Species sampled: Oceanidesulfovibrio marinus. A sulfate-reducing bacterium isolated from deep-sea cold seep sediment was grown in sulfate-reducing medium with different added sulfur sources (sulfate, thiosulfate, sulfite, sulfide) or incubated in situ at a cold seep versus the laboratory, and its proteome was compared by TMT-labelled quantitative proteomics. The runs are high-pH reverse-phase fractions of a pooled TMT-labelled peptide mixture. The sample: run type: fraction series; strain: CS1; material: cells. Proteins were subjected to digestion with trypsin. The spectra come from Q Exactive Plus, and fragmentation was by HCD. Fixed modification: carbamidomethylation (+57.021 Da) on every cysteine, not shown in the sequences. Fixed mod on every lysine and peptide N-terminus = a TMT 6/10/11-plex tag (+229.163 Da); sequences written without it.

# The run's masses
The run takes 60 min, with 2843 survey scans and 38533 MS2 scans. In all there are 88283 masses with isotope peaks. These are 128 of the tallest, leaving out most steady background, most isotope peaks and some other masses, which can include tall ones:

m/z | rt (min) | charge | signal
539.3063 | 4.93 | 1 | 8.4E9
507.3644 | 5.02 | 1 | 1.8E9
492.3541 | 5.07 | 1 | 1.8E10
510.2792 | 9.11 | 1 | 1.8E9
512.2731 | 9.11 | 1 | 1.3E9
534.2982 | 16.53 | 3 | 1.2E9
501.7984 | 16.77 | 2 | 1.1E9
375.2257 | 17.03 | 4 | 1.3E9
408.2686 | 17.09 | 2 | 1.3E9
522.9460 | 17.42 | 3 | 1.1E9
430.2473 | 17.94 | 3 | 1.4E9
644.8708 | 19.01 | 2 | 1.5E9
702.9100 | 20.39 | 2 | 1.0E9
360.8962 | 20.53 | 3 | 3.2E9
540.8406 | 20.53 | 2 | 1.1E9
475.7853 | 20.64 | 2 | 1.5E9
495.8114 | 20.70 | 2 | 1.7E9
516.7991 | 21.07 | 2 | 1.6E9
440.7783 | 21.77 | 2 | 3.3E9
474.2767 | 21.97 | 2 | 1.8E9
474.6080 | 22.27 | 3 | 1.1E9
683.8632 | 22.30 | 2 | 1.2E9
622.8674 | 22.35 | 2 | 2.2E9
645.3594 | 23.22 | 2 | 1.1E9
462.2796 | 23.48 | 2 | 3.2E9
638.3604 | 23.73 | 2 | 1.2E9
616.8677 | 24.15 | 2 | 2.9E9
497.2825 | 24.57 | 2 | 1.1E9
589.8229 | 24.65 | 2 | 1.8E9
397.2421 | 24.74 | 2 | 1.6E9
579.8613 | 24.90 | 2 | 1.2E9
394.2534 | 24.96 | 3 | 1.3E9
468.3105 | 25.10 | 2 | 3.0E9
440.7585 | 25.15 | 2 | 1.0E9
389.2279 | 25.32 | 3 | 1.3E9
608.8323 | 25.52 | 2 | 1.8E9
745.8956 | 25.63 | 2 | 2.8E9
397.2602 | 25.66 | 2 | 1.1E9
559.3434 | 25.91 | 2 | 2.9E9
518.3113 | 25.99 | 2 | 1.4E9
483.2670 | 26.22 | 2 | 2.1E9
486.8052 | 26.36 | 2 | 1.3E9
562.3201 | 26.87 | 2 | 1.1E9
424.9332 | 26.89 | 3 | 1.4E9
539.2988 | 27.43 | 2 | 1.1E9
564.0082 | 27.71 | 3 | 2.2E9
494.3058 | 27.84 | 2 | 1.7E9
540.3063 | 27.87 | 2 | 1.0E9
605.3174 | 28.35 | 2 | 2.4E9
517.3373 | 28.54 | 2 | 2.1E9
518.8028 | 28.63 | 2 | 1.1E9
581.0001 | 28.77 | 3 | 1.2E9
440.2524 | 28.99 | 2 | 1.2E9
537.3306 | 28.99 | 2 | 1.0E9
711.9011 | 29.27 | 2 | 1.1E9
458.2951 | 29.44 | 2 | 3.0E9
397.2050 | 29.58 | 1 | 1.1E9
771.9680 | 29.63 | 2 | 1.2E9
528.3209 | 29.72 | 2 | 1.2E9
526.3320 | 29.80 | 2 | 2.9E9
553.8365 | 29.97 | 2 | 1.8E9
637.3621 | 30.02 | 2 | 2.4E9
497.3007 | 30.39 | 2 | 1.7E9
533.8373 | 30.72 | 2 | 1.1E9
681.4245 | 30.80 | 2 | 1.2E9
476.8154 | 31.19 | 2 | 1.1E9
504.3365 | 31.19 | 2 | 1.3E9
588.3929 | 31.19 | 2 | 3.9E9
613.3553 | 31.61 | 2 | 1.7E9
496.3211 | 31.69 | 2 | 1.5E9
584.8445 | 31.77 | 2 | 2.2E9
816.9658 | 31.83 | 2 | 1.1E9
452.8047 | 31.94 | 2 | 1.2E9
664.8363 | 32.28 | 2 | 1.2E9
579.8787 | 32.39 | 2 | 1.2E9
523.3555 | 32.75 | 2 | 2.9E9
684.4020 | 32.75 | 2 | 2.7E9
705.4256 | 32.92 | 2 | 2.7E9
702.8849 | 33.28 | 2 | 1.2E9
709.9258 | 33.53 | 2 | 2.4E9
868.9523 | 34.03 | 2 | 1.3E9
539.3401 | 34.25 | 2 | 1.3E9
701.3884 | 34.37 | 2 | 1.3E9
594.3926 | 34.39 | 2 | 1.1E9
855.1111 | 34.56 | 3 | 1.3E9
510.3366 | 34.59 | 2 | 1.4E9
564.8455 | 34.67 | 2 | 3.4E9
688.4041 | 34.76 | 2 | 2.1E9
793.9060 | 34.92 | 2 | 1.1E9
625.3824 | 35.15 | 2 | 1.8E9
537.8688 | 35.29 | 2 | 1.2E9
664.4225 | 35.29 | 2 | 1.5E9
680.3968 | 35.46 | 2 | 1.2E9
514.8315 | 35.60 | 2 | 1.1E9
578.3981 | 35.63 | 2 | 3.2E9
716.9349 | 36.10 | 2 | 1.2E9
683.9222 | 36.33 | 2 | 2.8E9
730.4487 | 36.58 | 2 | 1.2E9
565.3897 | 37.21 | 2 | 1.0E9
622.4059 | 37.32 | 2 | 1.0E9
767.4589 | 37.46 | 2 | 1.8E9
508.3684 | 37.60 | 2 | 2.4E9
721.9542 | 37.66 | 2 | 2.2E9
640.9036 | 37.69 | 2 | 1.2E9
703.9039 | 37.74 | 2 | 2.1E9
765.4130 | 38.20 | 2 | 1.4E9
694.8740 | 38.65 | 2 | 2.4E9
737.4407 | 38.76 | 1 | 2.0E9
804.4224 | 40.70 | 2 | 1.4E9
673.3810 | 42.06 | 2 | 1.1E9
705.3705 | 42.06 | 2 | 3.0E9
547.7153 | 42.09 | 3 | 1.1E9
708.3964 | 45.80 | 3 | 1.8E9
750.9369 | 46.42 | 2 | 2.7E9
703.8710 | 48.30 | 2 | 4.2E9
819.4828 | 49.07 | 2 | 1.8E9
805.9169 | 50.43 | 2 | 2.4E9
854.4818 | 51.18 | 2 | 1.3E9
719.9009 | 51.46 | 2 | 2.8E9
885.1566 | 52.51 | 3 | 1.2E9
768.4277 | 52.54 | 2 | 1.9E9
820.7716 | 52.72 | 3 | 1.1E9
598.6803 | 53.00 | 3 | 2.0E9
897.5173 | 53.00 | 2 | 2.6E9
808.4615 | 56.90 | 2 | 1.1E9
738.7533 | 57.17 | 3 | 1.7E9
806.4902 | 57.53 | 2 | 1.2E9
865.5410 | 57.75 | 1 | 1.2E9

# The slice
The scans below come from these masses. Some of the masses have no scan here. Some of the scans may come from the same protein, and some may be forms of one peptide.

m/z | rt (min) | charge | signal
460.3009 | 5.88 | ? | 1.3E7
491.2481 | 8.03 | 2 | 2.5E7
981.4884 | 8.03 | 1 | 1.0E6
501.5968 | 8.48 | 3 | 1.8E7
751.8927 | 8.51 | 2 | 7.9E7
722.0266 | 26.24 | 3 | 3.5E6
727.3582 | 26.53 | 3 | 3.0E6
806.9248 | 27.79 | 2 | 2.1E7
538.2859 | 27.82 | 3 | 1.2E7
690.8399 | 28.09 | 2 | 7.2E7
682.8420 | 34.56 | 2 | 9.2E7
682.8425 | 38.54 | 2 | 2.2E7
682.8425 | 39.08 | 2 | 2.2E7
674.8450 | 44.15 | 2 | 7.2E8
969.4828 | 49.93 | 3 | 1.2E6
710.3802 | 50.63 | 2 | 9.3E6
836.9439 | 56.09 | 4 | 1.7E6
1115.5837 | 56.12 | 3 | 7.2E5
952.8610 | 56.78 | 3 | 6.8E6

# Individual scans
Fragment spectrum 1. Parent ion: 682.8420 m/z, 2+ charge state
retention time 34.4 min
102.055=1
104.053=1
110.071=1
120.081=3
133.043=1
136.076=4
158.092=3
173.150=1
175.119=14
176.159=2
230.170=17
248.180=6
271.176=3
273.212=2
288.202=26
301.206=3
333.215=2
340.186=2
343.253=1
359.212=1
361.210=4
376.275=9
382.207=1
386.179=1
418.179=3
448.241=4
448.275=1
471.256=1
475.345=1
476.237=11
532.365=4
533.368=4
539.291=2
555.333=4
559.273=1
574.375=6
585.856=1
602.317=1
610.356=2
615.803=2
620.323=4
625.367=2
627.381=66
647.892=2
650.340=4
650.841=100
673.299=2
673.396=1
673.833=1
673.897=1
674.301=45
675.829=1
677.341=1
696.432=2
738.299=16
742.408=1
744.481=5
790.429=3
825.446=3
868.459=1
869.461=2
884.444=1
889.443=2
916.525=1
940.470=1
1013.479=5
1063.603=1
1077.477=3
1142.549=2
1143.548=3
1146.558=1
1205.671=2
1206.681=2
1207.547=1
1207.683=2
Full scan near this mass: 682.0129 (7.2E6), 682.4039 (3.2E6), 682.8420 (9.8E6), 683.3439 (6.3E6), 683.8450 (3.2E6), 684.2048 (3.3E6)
Annotated peaks:
mz,ion
175.119,y1
288.202,y2
627.381,y5
742.408,y6
889.443,y7
361.210,b1
476.237,b2
738.299,b4
1077.477,b7
158.092,y1-NH3
271.176,y2-NH3
610.356,y5-NH3
825.446,y7-CH4SO
940.470,y8-CH4SO
559.273,b3-CH4SO
674.301,b4-CH4SO
1013.479,b7-CH4SO
333.215,a1
448.241,a2
650.841,p-CH4SO^2
673.833,p-H2O^2
340.186,int. PLE
102.055,imm. E
104.053,imm. M
230.170,whole tag
Putative peptide: MDM[Oxidation]DPLELR
Certainty: confident, 99%
Could also be: none
Probably co-isolated: AFGDGLPTK (2+, m/z 682.40): y1 376.275, b2 448.275, y3 574.375, b4 620.323, b5 677.341, y5 744.481, b6 790.429, y7 916.525, y8 1063.603

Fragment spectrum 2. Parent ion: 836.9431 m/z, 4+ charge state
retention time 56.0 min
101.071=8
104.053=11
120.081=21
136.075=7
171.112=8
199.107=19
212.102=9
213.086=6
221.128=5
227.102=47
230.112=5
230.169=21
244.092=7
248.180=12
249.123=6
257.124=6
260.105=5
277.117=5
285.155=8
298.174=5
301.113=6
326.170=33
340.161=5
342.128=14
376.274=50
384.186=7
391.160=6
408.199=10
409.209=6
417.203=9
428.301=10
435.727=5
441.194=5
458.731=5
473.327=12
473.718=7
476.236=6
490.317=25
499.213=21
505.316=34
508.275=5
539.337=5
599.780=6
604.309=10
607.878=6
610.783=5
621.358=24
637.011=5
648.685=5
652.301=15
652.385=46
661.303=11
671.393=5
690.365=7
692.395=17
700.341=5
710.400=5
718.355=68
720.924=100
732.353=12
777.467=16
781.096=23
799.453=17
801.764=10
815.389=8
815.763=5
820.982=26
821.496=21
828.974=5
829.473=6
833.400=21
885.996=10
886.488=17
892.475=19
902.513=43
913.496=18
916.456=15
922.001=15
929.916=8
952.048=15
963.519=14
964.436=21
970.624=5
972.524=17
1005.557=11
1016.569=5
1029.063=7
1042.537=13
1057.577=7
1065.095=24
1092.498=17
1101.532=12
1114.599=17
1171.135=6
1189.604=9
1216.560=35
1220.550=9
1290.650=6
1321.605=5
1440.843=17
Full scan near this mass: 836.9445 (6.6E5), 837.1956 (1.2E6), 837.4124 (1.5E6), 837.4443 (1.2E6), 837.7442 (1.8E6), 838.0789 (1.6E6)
Annotated peaks:
mz,ion
376.274,y1
473.327,y2
428.301,y5^2
970.624,y6
607.878,y8^2
1440.843,y10
720.924,y10^2
777.467,y11^2
820.982,y12^2
902.513,y13^2
952.048,y14^2
1016.569,y15^2
1065.095,y16^2
710.400,y16^3
604.309,b4
718.355,b5
916.456,b7
1101.532,b9
1216.560,b10
700.341,b5-H2O
690.365,a5
298.174,int. SLP
301.113,int. GQD
326.170,int. PEV
342.128,int. DPE
384.186,int. PTGQ
441.194,int. DPEV
499.213,int. PTGQD
101.071,imm. Q
104.053,imm. M
136.075,imm. Y
230.169,whole tag
Putative peptide: EGSTNPTGQDPEVYSLPEMIDILRPK
Certainty: confident, 99%
Could also be: none
Probably co-isolated: MDQQTMQQTFENFFEK (3+, m/z 837.41): b2 476.236, y2 505.316, y3 652.385, b4 732.353, y4 799.453, b5 833.400, y5 913.496, b6 964.436, y6 1042.537, b7 1092.498, y7 1189.604, b8 1220.550, y8 1290.650, b9 1321.605

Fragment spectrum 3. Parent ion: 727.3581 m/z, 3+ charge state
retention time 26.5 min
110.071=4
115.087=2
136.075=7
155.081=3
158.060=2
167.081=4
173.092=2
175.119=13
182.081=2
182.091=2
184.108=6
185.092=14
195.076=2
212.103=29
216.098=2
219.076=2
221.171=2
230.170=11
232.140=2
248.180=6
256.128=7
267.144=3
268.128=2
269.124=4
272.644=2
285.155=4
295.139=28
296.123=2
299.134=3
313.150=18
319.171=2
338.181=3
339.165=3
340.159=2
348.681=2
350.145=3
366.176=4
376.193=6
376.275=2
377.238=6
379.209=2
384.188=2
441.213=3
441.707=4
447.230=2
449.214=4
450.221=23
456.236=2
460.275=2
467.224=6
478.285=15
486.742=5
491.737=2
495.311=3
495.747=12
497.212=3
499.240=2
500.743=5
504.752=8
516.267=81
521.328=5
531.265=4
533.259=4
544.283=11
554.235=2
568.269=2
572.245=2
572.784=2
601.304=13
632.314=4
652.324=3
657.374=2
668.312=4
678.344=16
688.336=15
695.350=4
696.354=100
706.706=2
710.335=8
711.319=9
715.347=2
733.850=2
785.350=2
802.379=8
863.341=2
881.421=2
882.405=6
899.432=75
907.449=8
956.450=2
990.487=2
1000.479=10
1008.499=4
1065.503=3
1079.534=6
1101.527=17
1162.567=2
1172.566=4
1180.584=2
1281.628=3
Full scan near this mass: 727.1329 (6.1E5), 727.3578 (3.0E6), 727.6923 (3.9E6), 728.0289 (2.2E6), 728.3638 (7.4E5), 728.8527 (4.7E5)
Annotated peaks:
mz,ion
175.119,y1
319.171,y3
376.193,y4
447.230,y5
544.283,y6
272.644,y6^2
601.304,y7
688.336,y8
802.379,y9
899.432,y10
450.221,y10^2
1000.479,y11
500.743,y11^2
1101.527,y12
1172.566,y13
377.238,b1
478.285,b2
696.354,b3
907.449,b5
1008.499,b6
1079.534,b7
1180.584,b8
1281.628,b9
785.350,y9-NH3
881.421,y10-H2O
882.405,y10-NH3
441.213,y10-H2O^2
441.707,y10-NH3^2
491.737,y11-H2O^2
733.850,y16-H2O^2
460.275,b2-H2O
678.344,b3-H2O
990.487,b6-H2O
1162.567,b8-H2O
155.081,int. GP
173.092,int. TA
184.108,int. PN-CO
212.103,int. PN
216.098,int. NT
295.139,int. PNT-H2O
299.134,int. PNS
313.150,int. PNT
384.188,int. PNTA
230.170,whole tag
Putative peptide: FTW[Dioxidation]PNTATTPNSGPAGGSR
Certainty: fairly confident, 90%
Could also be: none

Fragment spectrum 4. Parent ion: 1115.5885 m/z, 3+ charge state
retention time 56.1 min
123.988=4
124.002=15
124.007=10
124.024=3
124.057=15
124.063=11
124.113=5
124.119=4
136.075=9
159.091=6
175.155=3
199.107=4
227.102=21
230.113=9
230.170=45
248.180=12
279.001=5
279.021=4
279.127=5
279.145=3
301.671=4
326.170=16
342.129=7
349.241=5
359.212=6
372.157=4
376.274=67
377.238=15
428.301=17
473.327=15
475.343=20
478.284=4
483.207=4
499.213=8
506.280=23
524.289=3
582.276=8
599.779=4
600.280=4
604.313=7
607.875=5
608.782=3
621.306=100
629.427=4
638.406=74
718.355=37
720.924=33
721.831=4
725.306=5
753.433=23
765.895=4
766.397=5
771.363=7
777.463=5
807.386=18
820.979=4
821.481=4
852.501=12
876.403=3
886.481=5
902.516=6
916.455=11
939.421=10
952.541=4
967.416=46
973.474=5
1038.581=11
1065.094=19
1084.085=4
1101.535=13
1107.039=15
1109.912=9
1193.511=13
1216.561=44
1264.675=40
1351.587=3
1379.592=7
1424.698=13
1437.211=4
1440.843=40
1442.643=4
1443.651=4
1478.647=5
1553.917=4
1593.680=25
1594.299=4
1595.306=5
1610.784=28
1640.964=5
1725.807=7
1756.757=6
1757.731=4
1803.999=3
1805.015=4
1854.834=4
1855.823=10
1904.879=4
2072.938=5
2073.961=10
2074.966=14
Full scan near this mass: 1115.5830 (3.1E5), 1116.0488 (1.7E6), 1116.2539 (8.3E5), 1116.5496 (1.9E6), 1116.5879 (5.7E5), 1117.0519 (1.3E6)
The same neutral mass as scan 2, in a different charge state and at about the same time. Recurring here: that scan's y5^2, y8^2, y10, y10^2, y11^2, y12^2, y13^2 and y16^2.
Annotated peaks:
mz,ion
376.274,y1
473.327,y2
629.427,y3
428.301,y5^2
607.875,y8^2
1440.843,y10
720.924,y10^2
1553.917,y11
777.463,y11^2
1640.964,y12
820.979,y12^2
902.516,y13^2
1065.094,y16^2
359.212,b1
604.313,b4
718.355,b5
916.455,b7
973.474,b8
1101.535,b9
1216.561,b10
1442.643,b12
1109.912,p-NH3^3
326.170,int. PEV
342.129,int. DPE
499.213,int. PTGQD
136.075,imm. Y
230.170,whole tag
821.481,y12^2+i
1443.651,b12+i
Putative peptide: EGSTNPTGQDPEVYSLPEMIDILRPK
Certainty: confident, 99%
Could also be: none
Probably co-isolated: FEDWCPEWVDYVK (2+, m/z 1116.05): y2 475.343, b2 506.280, b3 621.306, y3 638.406, y4 753.433, b4 807.386, y5 852.501, b5 967.416, y6 1038.581, b7 1193.511, y8 1264.675, b8 1379.592, y9 1424.698, b9 1478.647, b10 1593.680, y10 1610.784, y11 1725.807, b11 1756.757, b12 1855.823

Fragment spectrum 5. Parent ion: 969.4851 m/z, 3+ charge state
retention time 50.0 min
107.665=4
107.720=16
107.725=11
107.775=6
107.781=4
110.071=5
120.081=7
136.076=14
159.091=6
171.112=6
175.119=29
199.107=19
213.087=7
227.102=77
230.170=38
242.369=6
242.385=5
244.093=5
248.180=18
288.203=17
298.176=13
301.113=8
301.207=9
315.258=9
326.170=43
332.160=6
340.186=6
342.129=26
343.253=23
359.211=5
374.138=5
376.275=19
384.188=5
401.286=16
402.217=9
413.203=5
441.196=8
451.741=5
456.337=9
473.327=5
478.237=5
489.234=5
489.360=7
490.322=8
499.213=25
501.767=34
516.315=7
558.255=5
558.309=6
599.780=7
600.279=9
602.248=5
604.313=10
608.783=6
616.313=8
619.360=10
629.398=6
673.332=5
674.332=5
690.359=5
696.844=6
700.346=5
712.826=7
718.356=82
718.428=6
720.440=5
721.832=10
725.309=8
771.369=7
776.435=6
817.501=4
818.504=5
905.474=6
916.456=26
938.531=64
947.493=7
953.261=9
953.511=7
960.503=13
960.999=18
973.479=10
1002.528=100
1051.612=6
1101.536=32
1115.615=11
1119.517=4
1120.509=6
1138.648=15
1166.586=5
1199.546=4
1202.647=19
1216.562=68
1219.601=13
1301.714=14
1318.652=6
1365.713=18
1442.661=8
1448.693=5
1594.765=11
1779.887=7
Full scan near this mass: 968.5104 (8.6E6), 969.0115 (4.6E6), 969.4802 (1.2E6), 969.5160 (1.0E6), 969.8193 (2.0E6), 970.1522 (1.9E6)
Against scan 2, this peptide measures about 438.31 Da lighter. The peaks in common include scan 2's b4, b5, b7, b9 and b10. Shifted by that mass, divided by the ion's charge: scan 2's y10 to 1002.528 (y8 here), y10^2 to 501.767 (y8^2 here), y11^2 to 558.309 (y9^2 here).
Annotated peaks:
mz,ion
175.119,y1
288.203,y2
401.286,y3
516.315,y4
629.398,y5
776.435,y6
905.474,y7
1002.528,y8
501.767,y8^2
1115.615,y9
558.309,y9^2
1202.647,y10
1365.713,y11
359.211,b1
604.313,b4
718.356,b5
916.456,b7
973.479,b8
1101.536,b9
1216.562,b10
1442.661,b12
938.531,y8-CH4SO
1051.612,y9-CH4SO
1138.648,y10-CH4SO
1301.714,y11-CH4SO
700.346,b5-H2O
1199.546,b10-NH3
690.359,a5
298.176,int. SLP
301.113,int. GQD
326.170,int. PEV
340.186,int. LPE
342.129,int. DPE
374.138,int. PEM[Oxidation]
384.188,int. PTGQ
441.196,int. DPEV
489.234,int. PEVY
499.213,int. PTGQD
602.248,int. PEM[Oxidation]ID
136.076,imm. Y
230.170,whole tag
Putative peptide: EGSTNPTGQDPEVYSLPEM[Oxidation]IDILR
Certainty: confident, 99%
Could also be: none

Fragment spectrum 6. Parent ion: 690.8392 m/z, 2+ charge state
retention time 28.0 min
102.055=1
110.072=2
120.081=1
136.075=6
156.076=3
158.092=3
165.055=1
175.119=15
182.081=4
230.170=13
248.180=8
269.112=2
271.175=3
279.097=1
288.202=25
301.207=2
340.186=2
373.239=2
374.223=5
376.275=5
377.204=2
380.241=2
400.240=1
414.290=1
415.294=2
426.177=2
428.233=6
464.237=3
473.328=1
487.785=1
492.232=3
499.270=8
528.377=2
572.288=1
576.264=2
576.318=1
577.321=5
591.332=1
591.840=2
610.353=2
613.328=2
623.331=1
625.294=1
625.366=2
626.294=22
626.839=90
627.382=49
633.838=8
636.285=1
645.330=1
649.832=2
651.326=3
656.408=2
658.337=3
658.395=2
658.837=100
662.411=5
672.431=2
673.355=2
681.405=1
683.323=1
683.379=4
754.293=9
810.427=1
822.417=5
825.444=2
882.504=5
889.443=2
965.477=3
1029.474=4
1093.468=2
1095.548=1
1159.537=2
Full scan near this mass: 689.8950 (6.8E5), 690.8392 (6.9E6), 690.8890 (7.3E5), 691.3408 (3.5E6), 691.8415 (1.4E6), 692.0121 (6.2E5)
Relative to scan 1, the neutral mass is about 15.99 Da heavier. Shared peaks include that scan's y1, y2, y5 and y7. Moved by the same mass: that scan's b1 to 377.204, b2 to 492.232, b4 to 754.293, b7 to 1093.468.
Annotated peaks:
mz,ion
175.119,y1
288.202,y2
627.382,y5
889.443,y7
377.204,b1
492.232,b2
754.293,b4
1093.468,b7
158.092,y1-NH3
271.175,y2-NH3
610.353,y5-NH3
825.444,y7-CH4SO
428.233,b2-CH4SO
1029.474,b7-CH4SO
464.237,a2
658.837,p-CH4SO^2
340.186,int. PLE
102.055,imm. E
230.170,whole tag
Putative peptide: M[Oxidation]DM[Oxidation]DPLELR
Certainty: confident, 99%
Could also be: none

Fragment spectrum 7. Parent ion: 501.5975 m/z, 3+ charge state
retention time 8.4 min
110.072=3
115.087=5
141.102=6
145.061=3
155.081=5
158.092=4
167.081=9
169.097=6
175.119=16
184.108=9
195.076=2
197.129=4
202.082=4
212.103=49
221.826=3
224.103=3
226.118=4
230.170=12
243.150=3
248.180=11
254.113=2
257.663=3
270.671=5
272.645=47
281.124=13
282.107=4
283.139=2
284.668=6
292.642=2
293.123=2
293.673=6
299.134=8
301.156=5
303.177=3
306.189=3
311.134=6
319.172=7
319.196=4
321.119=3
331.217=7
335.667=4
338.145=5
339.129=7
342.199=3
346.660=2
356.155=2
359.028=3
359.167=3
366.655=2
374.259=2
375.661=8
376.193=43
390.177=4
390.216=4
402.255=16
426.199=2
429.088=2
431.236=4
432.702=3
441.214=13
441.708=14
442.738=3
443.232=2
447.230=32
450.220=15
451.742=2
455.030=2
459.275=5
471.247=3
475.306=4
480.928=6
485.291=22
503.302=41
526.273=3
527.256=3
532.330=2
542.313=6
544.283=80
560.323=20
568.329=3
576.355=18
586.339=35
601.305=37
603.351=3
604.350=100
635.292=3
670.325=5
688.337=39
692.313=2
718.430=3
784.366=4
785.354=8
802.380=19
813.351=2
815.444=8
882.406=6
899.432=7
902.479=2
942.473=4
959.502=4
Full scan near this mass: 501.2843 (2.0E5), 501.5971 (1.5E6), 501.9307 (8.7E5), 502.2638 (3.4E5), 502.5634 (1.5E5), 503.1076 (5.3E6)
Against scan 3, this peptide measures about 677.28 Da lighter. Shared peaks include that scan's y5, y6, y6^2, y7, y8, y9, y10 and y10^2. Moved by the same mass: scan 3's b6 to 331.217 (b1 here), b7 to 402.255 (b2 here), b8 to 503.302 (b3 here), b9 to 604.350 (b4 here).
Annotated peaks:
mz,ion
175.119,y1
319.172,y3
376.193,y4
447.230,y5
544.283,y6
272.645,y6^2
601.305,y7
301.156,y7^2
688.337,y8
802.380,y9
899.432,y10
450.220,y10^2
331.217,b1
402.255,b2
503.302,b3
604.350,b4
815.444,b6
902.479,b7
959.502,b8
158.092,y1-NH3
359.167,y4-NH3
526.273,y6-H2O
527.256,y6-NH3
292.642,y7-NH3^2
670.325,y8-H2O
335.667,y8-H2O^2
784.366,y9-H2O
785.354,y9-NH3
882.406,y10-NH3
441.214,y10-H2O^2
441.708,y10-NH3^2
485.291,b3-H2O
586.339,b4-H2O
942.473,b8-NH3
374.259,a2
475.306,a3
576.355,a4
141.102,int. PA-CO
145.061,int. SG
155.081,int. GP
169.097,int. PA
184.108,int. PN-CO
202.082,int. NS
212.103,int. PN
226.118,int. GPA
281.124,int. PNS-H2O
283.139,int. GPAG
299.134,int. PNS
356.155,int. PNSG
230.170,whole tag
Putative peptide: TATTPNSGPAGGSR
Certainty: confident, 99%
Could also be: none

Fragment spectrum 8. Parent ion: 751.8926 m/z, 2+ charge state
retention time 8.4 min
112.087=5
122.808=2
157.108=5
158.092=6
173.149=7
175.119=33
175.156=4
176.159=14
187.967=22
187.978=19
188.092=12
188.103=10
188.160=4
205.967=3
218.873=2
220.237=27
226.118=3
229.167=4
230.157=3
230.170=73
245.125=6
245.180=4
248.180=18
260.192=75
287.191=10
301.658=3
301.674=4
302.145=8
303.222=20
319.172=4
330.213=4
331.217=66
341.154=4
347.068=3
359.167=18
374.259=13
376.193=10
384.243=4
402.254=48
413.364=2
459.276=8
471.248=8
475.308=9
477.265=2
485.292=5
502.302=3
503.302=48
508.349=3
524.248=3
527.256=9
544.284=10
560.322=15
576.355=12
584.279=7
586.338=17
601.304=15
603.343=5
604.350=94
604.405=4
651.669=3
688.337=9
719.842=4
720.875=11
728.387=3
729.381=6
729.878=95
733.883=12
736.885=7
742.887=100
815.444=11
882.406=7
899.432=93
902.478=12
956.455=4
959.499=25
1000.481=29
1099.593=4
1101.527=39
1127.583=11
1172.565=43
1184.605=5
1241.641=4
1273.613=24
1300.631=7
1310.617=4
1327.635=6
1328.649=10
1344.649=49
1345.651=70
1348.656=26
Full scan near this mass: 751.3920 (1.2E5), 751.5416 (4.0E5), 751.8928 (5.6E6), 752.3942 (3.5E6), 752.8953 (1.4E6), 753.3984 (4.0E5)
Same neutral mass as scan 7, in a different charge state and at about the same time. Recurring here: that scan's b8, y1, y3, y4, y6, y7, y8 and y10.
Annotated peaks:
mz,ion
175.119,y1
319.172,y3
376.193,y4
544.284,y6
601.304,y7
688.337,y8
899.432,y10
1000.481,y11
1101.527,y12
1172.565,y13
331.217,b1
402.254,b2
503.302,b3
604.350,b4
815.444,b6
902.478,b7
959.499,b8
1127.583,b10
1184.605,b11
1241.641,b12
157.108,y1-H2O
158.092,y1-NH3
245.125,y2-NH3
302.145,y3-NH3
359.167,y4-NH3
527.256,y6-NH3
584.279,y7-NH3
882.406,y10-NH3
384.243,b2-H2O
485.292,b3-H2O
586.338,b4-H2O
303.222,a1
374.259,a2
475.308,a3
576.355,a4
1099.593,a10
742.887,p-H2O^2
226.118,int. GPA
524.248,int. PNSGPA
112.087,imm. R-NH3
230.170,whole tag
Putative peptide: TATTPNSGPAGGSR
Certainty: confident, 99%
Could also be: none

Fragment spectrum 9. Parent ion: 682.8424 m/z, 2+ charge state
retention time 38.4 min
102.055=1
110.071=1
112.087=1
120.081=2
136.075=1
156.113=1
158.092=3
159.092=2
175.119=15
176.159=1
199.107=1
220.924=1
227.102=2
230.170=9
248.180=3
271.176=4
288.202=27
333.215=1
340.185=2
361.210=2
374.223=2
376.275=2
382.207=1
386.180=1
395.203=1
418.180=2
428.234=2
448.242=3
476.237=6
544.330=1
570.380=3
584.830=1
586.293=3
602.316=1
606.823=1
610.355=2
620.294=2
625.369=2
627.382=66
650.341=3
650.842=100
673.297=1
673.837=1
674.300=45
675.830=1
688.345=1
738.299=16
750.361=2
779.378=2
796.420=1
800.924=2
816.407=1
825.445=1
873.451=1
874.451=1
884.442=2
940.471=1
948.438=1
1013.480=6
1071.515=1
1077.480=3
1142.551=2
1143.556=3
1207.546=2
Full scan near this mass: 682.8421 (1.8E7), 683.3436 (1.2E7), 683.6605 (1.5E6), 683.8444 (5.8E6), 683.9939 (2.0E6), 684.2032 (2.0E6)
The same precursor as scan 1, but 4 min later. The peaks in common include scan 1's b1, b2, b4, b7, y1, y2 and y5.
Annotated peaks:
mz,ion
175.119,y1
288.202,y2
627.382,y5
361.210,b1
476.237,b2
738.299,b4
948.438,b6
1077.480,b7
158.092,y1-NH3
271.176,y2-NH3
610.355,y5-NH3
825.445,y7-CH4SO
940.471,y8-CH4SO
674.300,b4-CH4SO
884.442,b6-CH4SO
1013.480,b7-CH4SO
333.215,a1
448.242,a2
650.842,p-CH4SO^2
673.837,p-H2O^2
340.185,int. PLE
102.055,imm. E
112.087,imm. R-NH3
230.170,whole tag
Putative peptide: MDM[Oxidation]DPLELR
Certainty: confident, 98%
Could also be: none

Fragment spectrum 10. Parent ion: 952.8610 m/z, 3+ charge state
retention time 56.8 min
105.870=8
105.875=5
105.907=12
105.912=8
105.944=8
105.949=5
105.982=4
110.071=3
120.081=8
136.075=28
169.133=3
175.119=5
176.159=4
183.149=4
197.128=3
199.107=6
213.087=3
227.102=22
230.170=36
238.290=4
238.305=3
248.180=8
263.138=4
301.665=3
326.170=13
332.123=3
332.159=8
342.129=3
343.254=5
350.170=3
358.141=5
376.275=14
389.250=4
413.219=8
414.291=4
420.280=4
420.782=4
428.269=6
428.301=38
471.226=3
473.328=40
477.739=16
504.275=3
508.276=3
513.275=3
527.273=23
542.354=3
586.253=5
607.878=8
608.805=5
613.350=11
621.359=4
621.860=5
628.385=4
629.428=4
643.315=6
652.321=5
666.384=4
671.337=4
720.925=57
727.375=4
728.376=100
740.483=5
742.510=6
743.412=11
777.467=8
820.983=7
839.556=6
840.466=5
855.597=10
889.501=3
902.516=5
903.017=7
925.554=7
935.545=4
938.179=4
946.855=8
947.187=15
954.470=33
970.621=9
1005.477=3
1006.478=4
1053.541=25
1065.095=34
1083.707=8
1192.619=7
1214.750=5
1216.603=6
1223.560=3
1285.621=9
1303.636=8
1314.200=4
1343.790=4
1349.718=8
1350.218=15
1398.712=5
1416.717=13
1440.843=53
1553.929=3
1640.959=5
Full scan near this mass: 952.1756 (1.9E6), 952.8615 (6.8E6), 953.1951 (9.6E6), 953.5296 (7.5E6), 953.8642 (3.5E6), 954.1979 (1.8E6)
Compared with scan 2, this peptide measures about 488.18 Da lighter. Shared peaks include that scan's y6, y8^2, y10, y10^2, y11^2, y12^2, y13^2 and y16^2. Shifted by that mass: scan 2's b7 to 428.269 (b2 here), b9 to 613.350 (b4 here), b10 to 728.376 (b5 here).
Annotated peaks:
mz,ion
376.275,y1
473.328,y2
629.428,y3
742.510,y4
855.597,y5
428.301,y5^2
970.621,y6
1083.707,y7
542.354,y7^2
1214.750,y8
607.878,y8^2
1343.790,y9
1440.843,y10
720.925,y10^2
1553.929,y11
777.467,y11^2
1640.959,y12
820.983,y12^2
902.516,y13^2
1065.095,y16^2
428.269,b2
613.350,b4
728.376,b5
954.470,b7
1053.541,b8
1216.603,b9
1303.636,b10
1416.717,b11
1192.619,b19^2
1285.621,b10-H2O
1398.712,b11-H2O
946.855,p-H2O^3
947.187,p-NH3^3
199.107,int. PE-CO
213.087,int. DP
227.102,int. PE
263.138,int. VY
326.170,int. PEV
332.159,int. VYS-H2O
342.129,int. DPE
350.170,int. VYS
358.141,int. PEM
471.226,int. LPEM
586.253,int. PEMID
136.075,imm. Y
230.170,whole tag
903.017,y13^2+i
Putative peptide: PTGQDPEVYSLPEMIDILRPK
Certainty: confident, 99%
Could also be: none

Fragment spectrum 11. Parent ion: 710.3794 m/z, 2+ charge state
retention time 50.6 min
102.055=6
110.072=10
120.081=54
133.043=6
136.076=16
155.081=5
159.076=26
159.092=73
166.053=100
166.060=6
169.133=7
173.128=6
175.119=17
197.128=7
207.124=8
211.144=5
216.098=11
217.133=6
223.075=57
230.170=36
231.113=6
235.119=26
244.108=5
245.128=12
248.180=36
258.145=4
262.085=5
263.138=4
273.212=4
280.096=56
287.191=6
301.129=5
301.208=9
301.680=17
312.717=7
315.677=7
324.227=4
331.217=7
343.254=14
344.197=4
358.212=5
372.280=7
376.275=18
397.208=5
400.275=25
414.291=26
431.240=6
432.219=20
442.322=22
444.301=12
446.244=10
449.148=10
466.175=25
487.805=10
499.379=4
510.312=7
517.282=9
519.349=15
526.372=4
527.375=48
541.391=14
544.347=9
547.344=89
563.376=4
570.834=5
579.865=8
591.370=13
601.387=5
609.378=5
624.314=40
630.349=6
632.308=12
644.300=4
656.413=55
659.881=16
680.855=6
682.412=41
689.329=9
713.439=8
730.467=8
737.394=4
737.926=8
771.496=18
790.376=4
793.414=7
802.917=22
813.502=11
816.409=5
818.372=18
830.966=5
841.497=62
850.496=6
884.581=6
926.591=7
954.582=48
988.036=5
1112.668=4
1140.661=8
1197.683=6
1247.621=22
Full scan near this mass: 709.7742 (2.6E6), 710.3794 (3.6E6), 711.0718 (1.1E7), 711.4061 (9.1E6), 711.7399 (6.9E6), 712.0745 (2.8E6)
Annotated peaks:
mz,ion
166.053,y1
223.075,y2
280.096,y3
466.175,y4
343.254,b1
442.322,b2
541.391,b3
656.413,b4
713.439,b5
841.497,b6
954.582,b7
1140.661,b8
1197.683,b9
102.055,y1-CH4SO
159.076,y2-CH4SO
216.098,y3-CH4SO
262.085,y3-H2O
813.502,a6
926.591,a7
1112.668,a8
301.129,int. WGG
159.092,imm. W
230.170,whole tag
Putative peptide: LVVDGQLWGGM[Oxidation]
Certainty: confident, 99%
Could also be: none

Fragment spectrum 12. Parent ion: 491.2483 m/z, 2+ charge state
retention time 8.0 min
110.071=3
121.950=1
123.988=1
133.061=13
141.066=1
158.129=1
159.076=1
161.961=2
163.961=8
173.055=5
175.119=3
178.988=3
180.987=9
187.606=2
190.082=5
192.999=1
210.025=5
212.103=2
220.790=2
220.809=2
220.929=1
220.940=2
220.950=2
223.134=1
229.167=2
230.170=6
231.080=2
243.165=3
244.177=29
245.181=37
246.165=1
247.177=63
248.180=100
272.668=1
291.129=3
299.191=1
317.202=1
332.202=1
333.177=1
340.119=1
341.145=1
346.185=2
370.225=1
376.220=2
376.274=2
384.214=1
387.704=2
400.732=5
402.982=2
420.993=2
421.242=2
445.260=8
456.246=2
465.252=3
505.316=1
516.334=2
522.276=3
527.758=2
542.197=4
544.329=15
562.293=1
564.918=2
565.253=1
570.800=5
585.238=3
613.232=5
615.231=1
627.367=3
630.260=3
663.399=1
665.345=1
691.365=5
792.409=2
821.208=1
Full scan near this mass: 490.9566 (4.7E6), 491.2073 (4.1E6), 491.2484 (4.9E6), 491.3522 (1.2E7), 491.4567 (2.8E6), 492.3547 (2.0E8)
Annotated peaks:
mz,ion
133.061,y1
190.082,y2
291.129,y3
317.202,b1
445.260,b2
544.329,b3
691.365,b4
792.409,b5
173.055,y2-NH3
627.367,b4-CH4SO
516.334,a3
230.170,whole tag
Putative peptide: SQVM[Oxidation]TGN
Certainty: fairly confident, 85%
Could also be: none

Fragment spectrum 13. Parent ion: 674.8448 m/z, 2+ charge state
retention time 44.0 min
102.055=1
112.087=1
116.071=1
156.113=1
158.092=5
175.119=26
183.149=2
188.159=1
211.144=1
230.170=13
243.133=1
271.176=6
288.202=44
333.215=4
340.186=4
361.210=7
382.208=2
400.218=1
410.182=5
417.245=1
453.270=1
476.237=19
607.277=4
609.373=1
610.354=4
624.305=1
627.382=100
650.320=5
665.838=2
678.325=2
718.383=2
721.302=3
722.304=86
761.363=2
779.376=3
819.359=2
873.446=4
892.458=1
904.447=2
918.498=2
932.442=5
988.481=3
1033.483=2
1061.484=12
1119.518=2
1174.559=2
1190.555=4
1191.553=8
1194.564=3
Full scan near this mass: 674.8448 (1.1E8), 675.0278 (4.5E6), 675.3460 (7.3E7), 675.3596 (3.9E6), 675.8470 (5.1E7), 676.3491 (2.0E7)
Relative to scan 1, the neutral mass is about 15.99 Da lighter. The peaks in common include scan 1's b1, b2, y1, y2 and y5. Moved by the same mass: scan 1's b4 to 722.304, b7 to 1061.484, y7 to 873.446.
Annotated peaks:
mz,ion
175.119,y1
288.202,y2
417.245,y3
627.382,y5
873.446,y7
988.481,y8
361.210,b1
476.237,b2
607.277,b3
722.304,b4
819.359,b5
932.442,b6
1061.484,b7
1174.559,b8
158.092,y1-NH3
271.176,y2-NH3
400.218,y3-NH3
609.373,y5-H2O
610.354,y5-NH3
333.215,a1
904.447,a6
1033.483,a7
665.838,p-H2O^2
183.149,int. PL-CO
211.144,int. PL
243.133,int. LE
340.186,int. PLE
453.270,int. PLEL
102.055,imm. E
112.087,imm. R-NH3
230.170,whole tag
Putative peptide: MDMDPLELR
Certainty: confident, 99%
Could also be: none
Probably co-isolated: DFGETINVSINQTLSR (3+, m/z 675.03): b4 678.325, y6 718.383, b5 779.376, b6 892.458, y8 918.498

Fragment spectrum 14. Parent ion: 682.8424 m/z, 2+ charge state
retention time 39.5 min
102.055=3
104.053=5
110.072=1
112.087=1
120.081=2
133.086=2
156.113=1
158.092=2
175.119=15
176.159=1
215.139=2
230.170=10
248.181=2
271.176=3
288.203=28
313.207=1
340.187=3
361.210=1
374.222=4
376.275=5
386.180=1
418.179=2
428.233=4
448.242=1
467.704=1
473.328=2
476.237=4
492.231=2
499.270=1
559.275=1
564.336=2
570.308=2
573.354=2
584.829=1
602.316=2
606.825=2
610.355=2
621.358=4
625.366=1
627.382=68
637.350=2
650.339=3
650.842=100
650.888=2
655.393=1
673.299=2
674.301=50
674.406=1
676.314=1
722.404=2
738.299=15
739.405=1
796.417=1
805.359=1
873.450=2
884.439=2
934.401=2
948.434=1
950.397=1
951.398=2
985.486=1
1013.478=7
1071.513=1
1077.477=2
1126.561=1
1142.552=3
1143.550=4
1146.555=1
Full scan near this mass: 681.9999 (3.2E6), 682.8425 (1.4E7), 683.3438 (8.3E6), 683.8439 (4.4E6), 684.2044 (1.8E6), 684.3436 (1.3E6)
Same precursor as scan 9. The peaks in common include scan 9's b1, b2, b4, b6, b7, y1, y2 and y5.
Annotated peaks:
mz,ion
175.119,y1
288.203,y2
627.382,y5
361.210,b1
476.237,b2
738.299,b4
948.434,b6
1077.477,b7
158.092,y1-NH3
271.176,y2-NH3
610.355,y5-NH3
559.275,b3-CH4SO
674.301,b4-CH4SO
884.439,b6-CH4SO
1013.478,b7-CH4SO
1126.561,b8-CH4SO
448.242,a2
650.842,p-CH4SO^2
340.187,int. PLE
102.055,imm. E
104.053,imm. M
112.087,imm. R-NH3
230.170,whole tag
Putative peptide: MDM[Oxidation]DPLELR
Certainty: leaning, 80%
Could also be: M[Oxidation]DMDPLELR - doubtful, 20%
The site of the modification is ambiguous.

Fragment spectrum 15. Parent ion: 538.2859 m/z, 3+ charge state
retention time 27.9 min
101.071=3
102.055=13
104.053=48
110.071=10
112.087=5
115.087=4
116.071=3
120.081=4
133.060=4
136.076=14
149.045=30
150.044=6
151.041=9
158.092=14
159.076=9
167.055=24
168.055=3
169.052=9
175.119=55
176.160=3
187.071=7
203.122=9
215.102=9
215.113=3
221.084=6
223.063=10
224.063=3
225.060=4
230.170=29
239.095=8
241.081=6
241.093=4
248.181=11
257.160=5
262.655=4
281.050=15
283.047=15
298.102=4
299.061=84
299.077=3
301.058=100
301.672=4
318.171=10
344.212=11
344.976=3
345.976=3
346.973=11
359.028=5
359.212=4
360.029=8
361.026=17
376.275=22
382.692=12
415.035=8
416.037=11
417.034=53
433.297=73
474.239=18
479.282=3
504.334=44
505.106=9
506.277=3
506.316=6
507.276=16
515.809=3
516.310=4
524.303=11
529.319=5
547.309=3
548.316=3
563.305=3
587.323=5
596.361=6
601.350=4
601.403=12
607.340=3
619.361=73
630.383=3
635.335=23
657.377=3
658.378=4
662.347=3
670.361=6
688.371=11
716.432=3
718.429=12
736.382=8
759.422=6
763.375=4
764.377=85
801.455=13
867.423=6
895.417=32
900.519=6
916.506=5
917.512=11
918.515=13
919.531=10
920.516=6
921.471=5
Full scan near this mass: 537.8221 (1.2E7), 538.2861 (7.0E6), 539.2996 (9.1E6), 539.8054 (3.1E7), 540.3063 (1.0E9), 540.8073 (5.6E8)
Annotated peaks:
mz,ion
376.275,y1
433.297,y2
504.334,y3
619.361,y4
718.429,y5
344.212,b1
507.276,b2
635.335,b3
764.377,b4
895.417,b5
601.350,y4-H2O
301.672,y4-NH3^2
479.282,a2
607.340,a3
736.382,a4
867.423,a5
101.071,imm. Q
102.055,imm. E
104.053,imm. M
136.076,imm. Y
230.170,whole tag
Putative peptide: NYQEMVDAGK
Certainty: confident, 99%
Could also be: none

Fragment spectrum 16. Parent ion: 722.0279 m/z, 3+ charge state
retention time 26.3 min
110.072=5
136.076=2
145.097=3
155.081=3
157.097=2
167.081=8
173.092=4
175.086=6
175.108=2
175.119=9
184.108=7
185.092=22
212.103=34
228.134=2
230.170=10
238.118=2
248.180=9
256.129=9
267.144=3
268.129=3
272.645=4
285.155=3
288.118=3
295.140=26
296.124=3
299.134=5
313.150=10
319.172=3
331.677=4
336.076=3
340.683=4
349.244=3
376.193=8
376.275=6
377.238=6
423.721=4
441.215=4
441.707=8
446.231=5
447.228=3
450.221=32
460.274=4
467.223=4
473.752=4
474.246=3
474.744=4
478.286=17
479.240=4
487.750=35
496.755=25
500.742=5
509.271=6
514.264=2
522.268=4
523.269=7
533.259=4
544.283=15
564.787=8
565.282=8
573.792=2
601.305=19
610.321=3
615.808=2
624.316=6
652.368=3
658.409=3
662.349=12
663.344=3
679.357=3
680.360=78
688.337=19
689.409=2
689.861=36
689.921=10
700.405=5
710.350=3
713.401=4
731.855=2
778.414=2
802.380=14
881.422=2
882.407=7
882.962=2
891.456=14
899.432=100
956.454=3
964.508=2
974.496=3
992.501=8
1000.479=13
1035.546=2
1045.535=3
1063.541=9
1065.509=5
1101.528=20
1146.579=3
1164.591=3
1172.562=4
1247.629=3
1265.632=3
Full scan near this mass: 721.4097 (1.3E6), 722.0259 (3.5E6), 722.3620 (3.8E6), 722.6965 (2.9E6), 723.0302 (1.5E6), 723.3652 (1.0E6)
Compared with scan 3, this peptide measures about 15.99 Da lighter. The peaks in common include that scan's y8, y9, y10, y10^2, y11, y11^2, y12 and y13. Moved by the same mass: that scan's b3 to 680.360, b5 to 891.456, b6 to 992.501, b7 to 1063.541, b8 to 1164.591.
Annotated peaks:
mz,ion
175.119,y1
319.172,y3
376.193,y4
447.228,y5
544.283,y6
272.645,y6^2
601.305,y7
688.337,y8
802.380,y9
899.432,y10
450.221,y10^2
1000.479,y11
500.742,y11^2
1101.528,y12
1172.562,y13
377.238,b1
478.286,b2
680.360,b3
891.456,b5
992.501,b6
1063.541,b7
1164.591,b8
1265.632,b9
881.422,y10-H2O
882.407,y10-NH3
441.215,y10-H2O^2
441.707,y10-NH3^2
460.274,b2-H2O
662.349,b3-H2O
974.496,b6-H2O
1045.535,b7-H2O
1146.579,b8-H2O
1247.629,b9-H2O
349.244,a1
652.368,a3
964.508,a6
1035.546,a7
145.097,int. TA-CO
155.081,int. GP
173.092,int. TA
184.108,int. PN-CO
212.103,int. PN
295.140,int. PNT-H2O
299.134,int. PNS
313.150,int. PNT
230.170,whole tag
Putative peptide: FTW[Oxidation]PNTATTPNSGPAGGSR
Certainty: fairly confident, 90%
Could also be: none

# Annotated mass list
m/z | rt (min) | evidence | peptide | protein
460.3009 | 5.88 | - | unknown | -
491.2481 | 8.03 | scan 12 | SQVM[Oxidation]TGN | 2Fe-2S iron-sulfur cluster binding domain-containing protein (A0ABX6NH41)
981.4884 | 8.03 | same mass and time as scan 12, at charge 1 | SQVM[Oxidation]TGN | 2Fe-2S iron-sulfur cluster binding domain-containing protein (A0ABX6NH41)
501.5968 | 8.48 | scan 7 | TATTPNSGPAGGSR | 2Fe-2S iron-sulfur cluster binding domain-containing protein (A0ABX6NH41)
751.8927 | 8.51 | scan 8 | TATTPNSGPAGGSR | 2Fe-2S iron-sulfur cluster binding domain-containing protein (A0ABX6NH41)
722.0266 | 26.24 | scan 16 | FTW[Oxidation]PNTATTPNSGPAGGSR | 2Fe-2S iron-sulfur cluster binding domain-containing protein (A0ABX6NH41)
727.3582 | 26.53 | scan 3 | FTW[Dioxidation]PNTATTPNSGPAGGSR | 2Fe-2S iron-sulfur cluster binding domain-containing protein (A0ABX6NH41)
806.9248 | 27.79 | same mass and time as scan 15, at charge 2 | NYQEMVDAGK | 2Fe-2S iron-sulfur cluster binding domain-containing protein (A0ABX6NH41)
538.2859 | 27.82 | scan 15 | NYQEMVDAGK | 2Fe-2S iron-sulfur cluster binding domain-containing protein (A0ABX6NH41)
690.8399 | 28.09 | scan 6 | M[Oxidation]DM[Oxidation]DPLELR | 2Fe-2S iron-sulfur cluster binding domain-containing protein (A0ABX6NH41)
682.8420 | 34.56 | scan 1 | MDM[Oxidation]DPLELR | 2Fe-2S iron-sulfur cluster binding domain-containing protein (A0ABX6NH41)
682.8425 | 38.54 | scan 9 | MDM[Oxidation]DPLELR | 2Fe-2S iron-sulfur cluster binding domain-containing protein (A0ABX6NH41)
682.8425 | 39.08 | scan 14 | MDM[Oxidation]DPLELR (site uncertain) | 2Fe-2S iron-sulfur cluster binding domain-containing protein (A0ABX6NH41)
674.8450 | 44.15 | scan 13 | MDMDPLELR | 2Fe-2S iron-sulfur cluster binding domain-containing protein (A0ABX6NH41)
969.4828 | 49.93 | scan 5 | EGSTNPTGQDPEVYSLPEM[Oxidation]IDILR | 2Fe-2S iron-sulfur cluster binding domain-containing protein (A0ABX6NH41)
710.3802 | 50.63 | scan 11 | LVVDGQLWGGM[Oxidation] | 2Fe-2S iron-sulfur cluster binding domain-containing protein (A0ABX6NH41)
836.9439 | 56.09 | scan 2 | EGSTNPTGQDPEVYSLPEMIDILRPK | 2Fe-2S iron-sulfur cluster binding domain-containing protein (A0ABX6NH41)
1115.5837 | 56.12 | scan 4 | EGSTNPTGQDPEVYSLPEMIDILRPK | 2Fe-2S iron-sulfur cluster binding domain-containing protein (A0ABX6NH41)
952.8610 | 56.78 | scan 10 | PTGQDPEVYSLPEMIDILRPK | 2Fe-2S iron-sulfur cluster binding domain-containing protein (A0ABX6NH41)

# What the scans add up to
- Scans 1, 2, 3, 4, 5, 6, 7, 8, 9, 10, 11, 12, 13, 14, 15 and 16: 9 peptides of 2Fe-2S iron-sulfur cluster binding domain-containing protein (E8L03_11880, A0ABX6NH41). These scans cover residues 555-563, 570-595, 681-706, 728-737 and 802-812 of its 907 residues.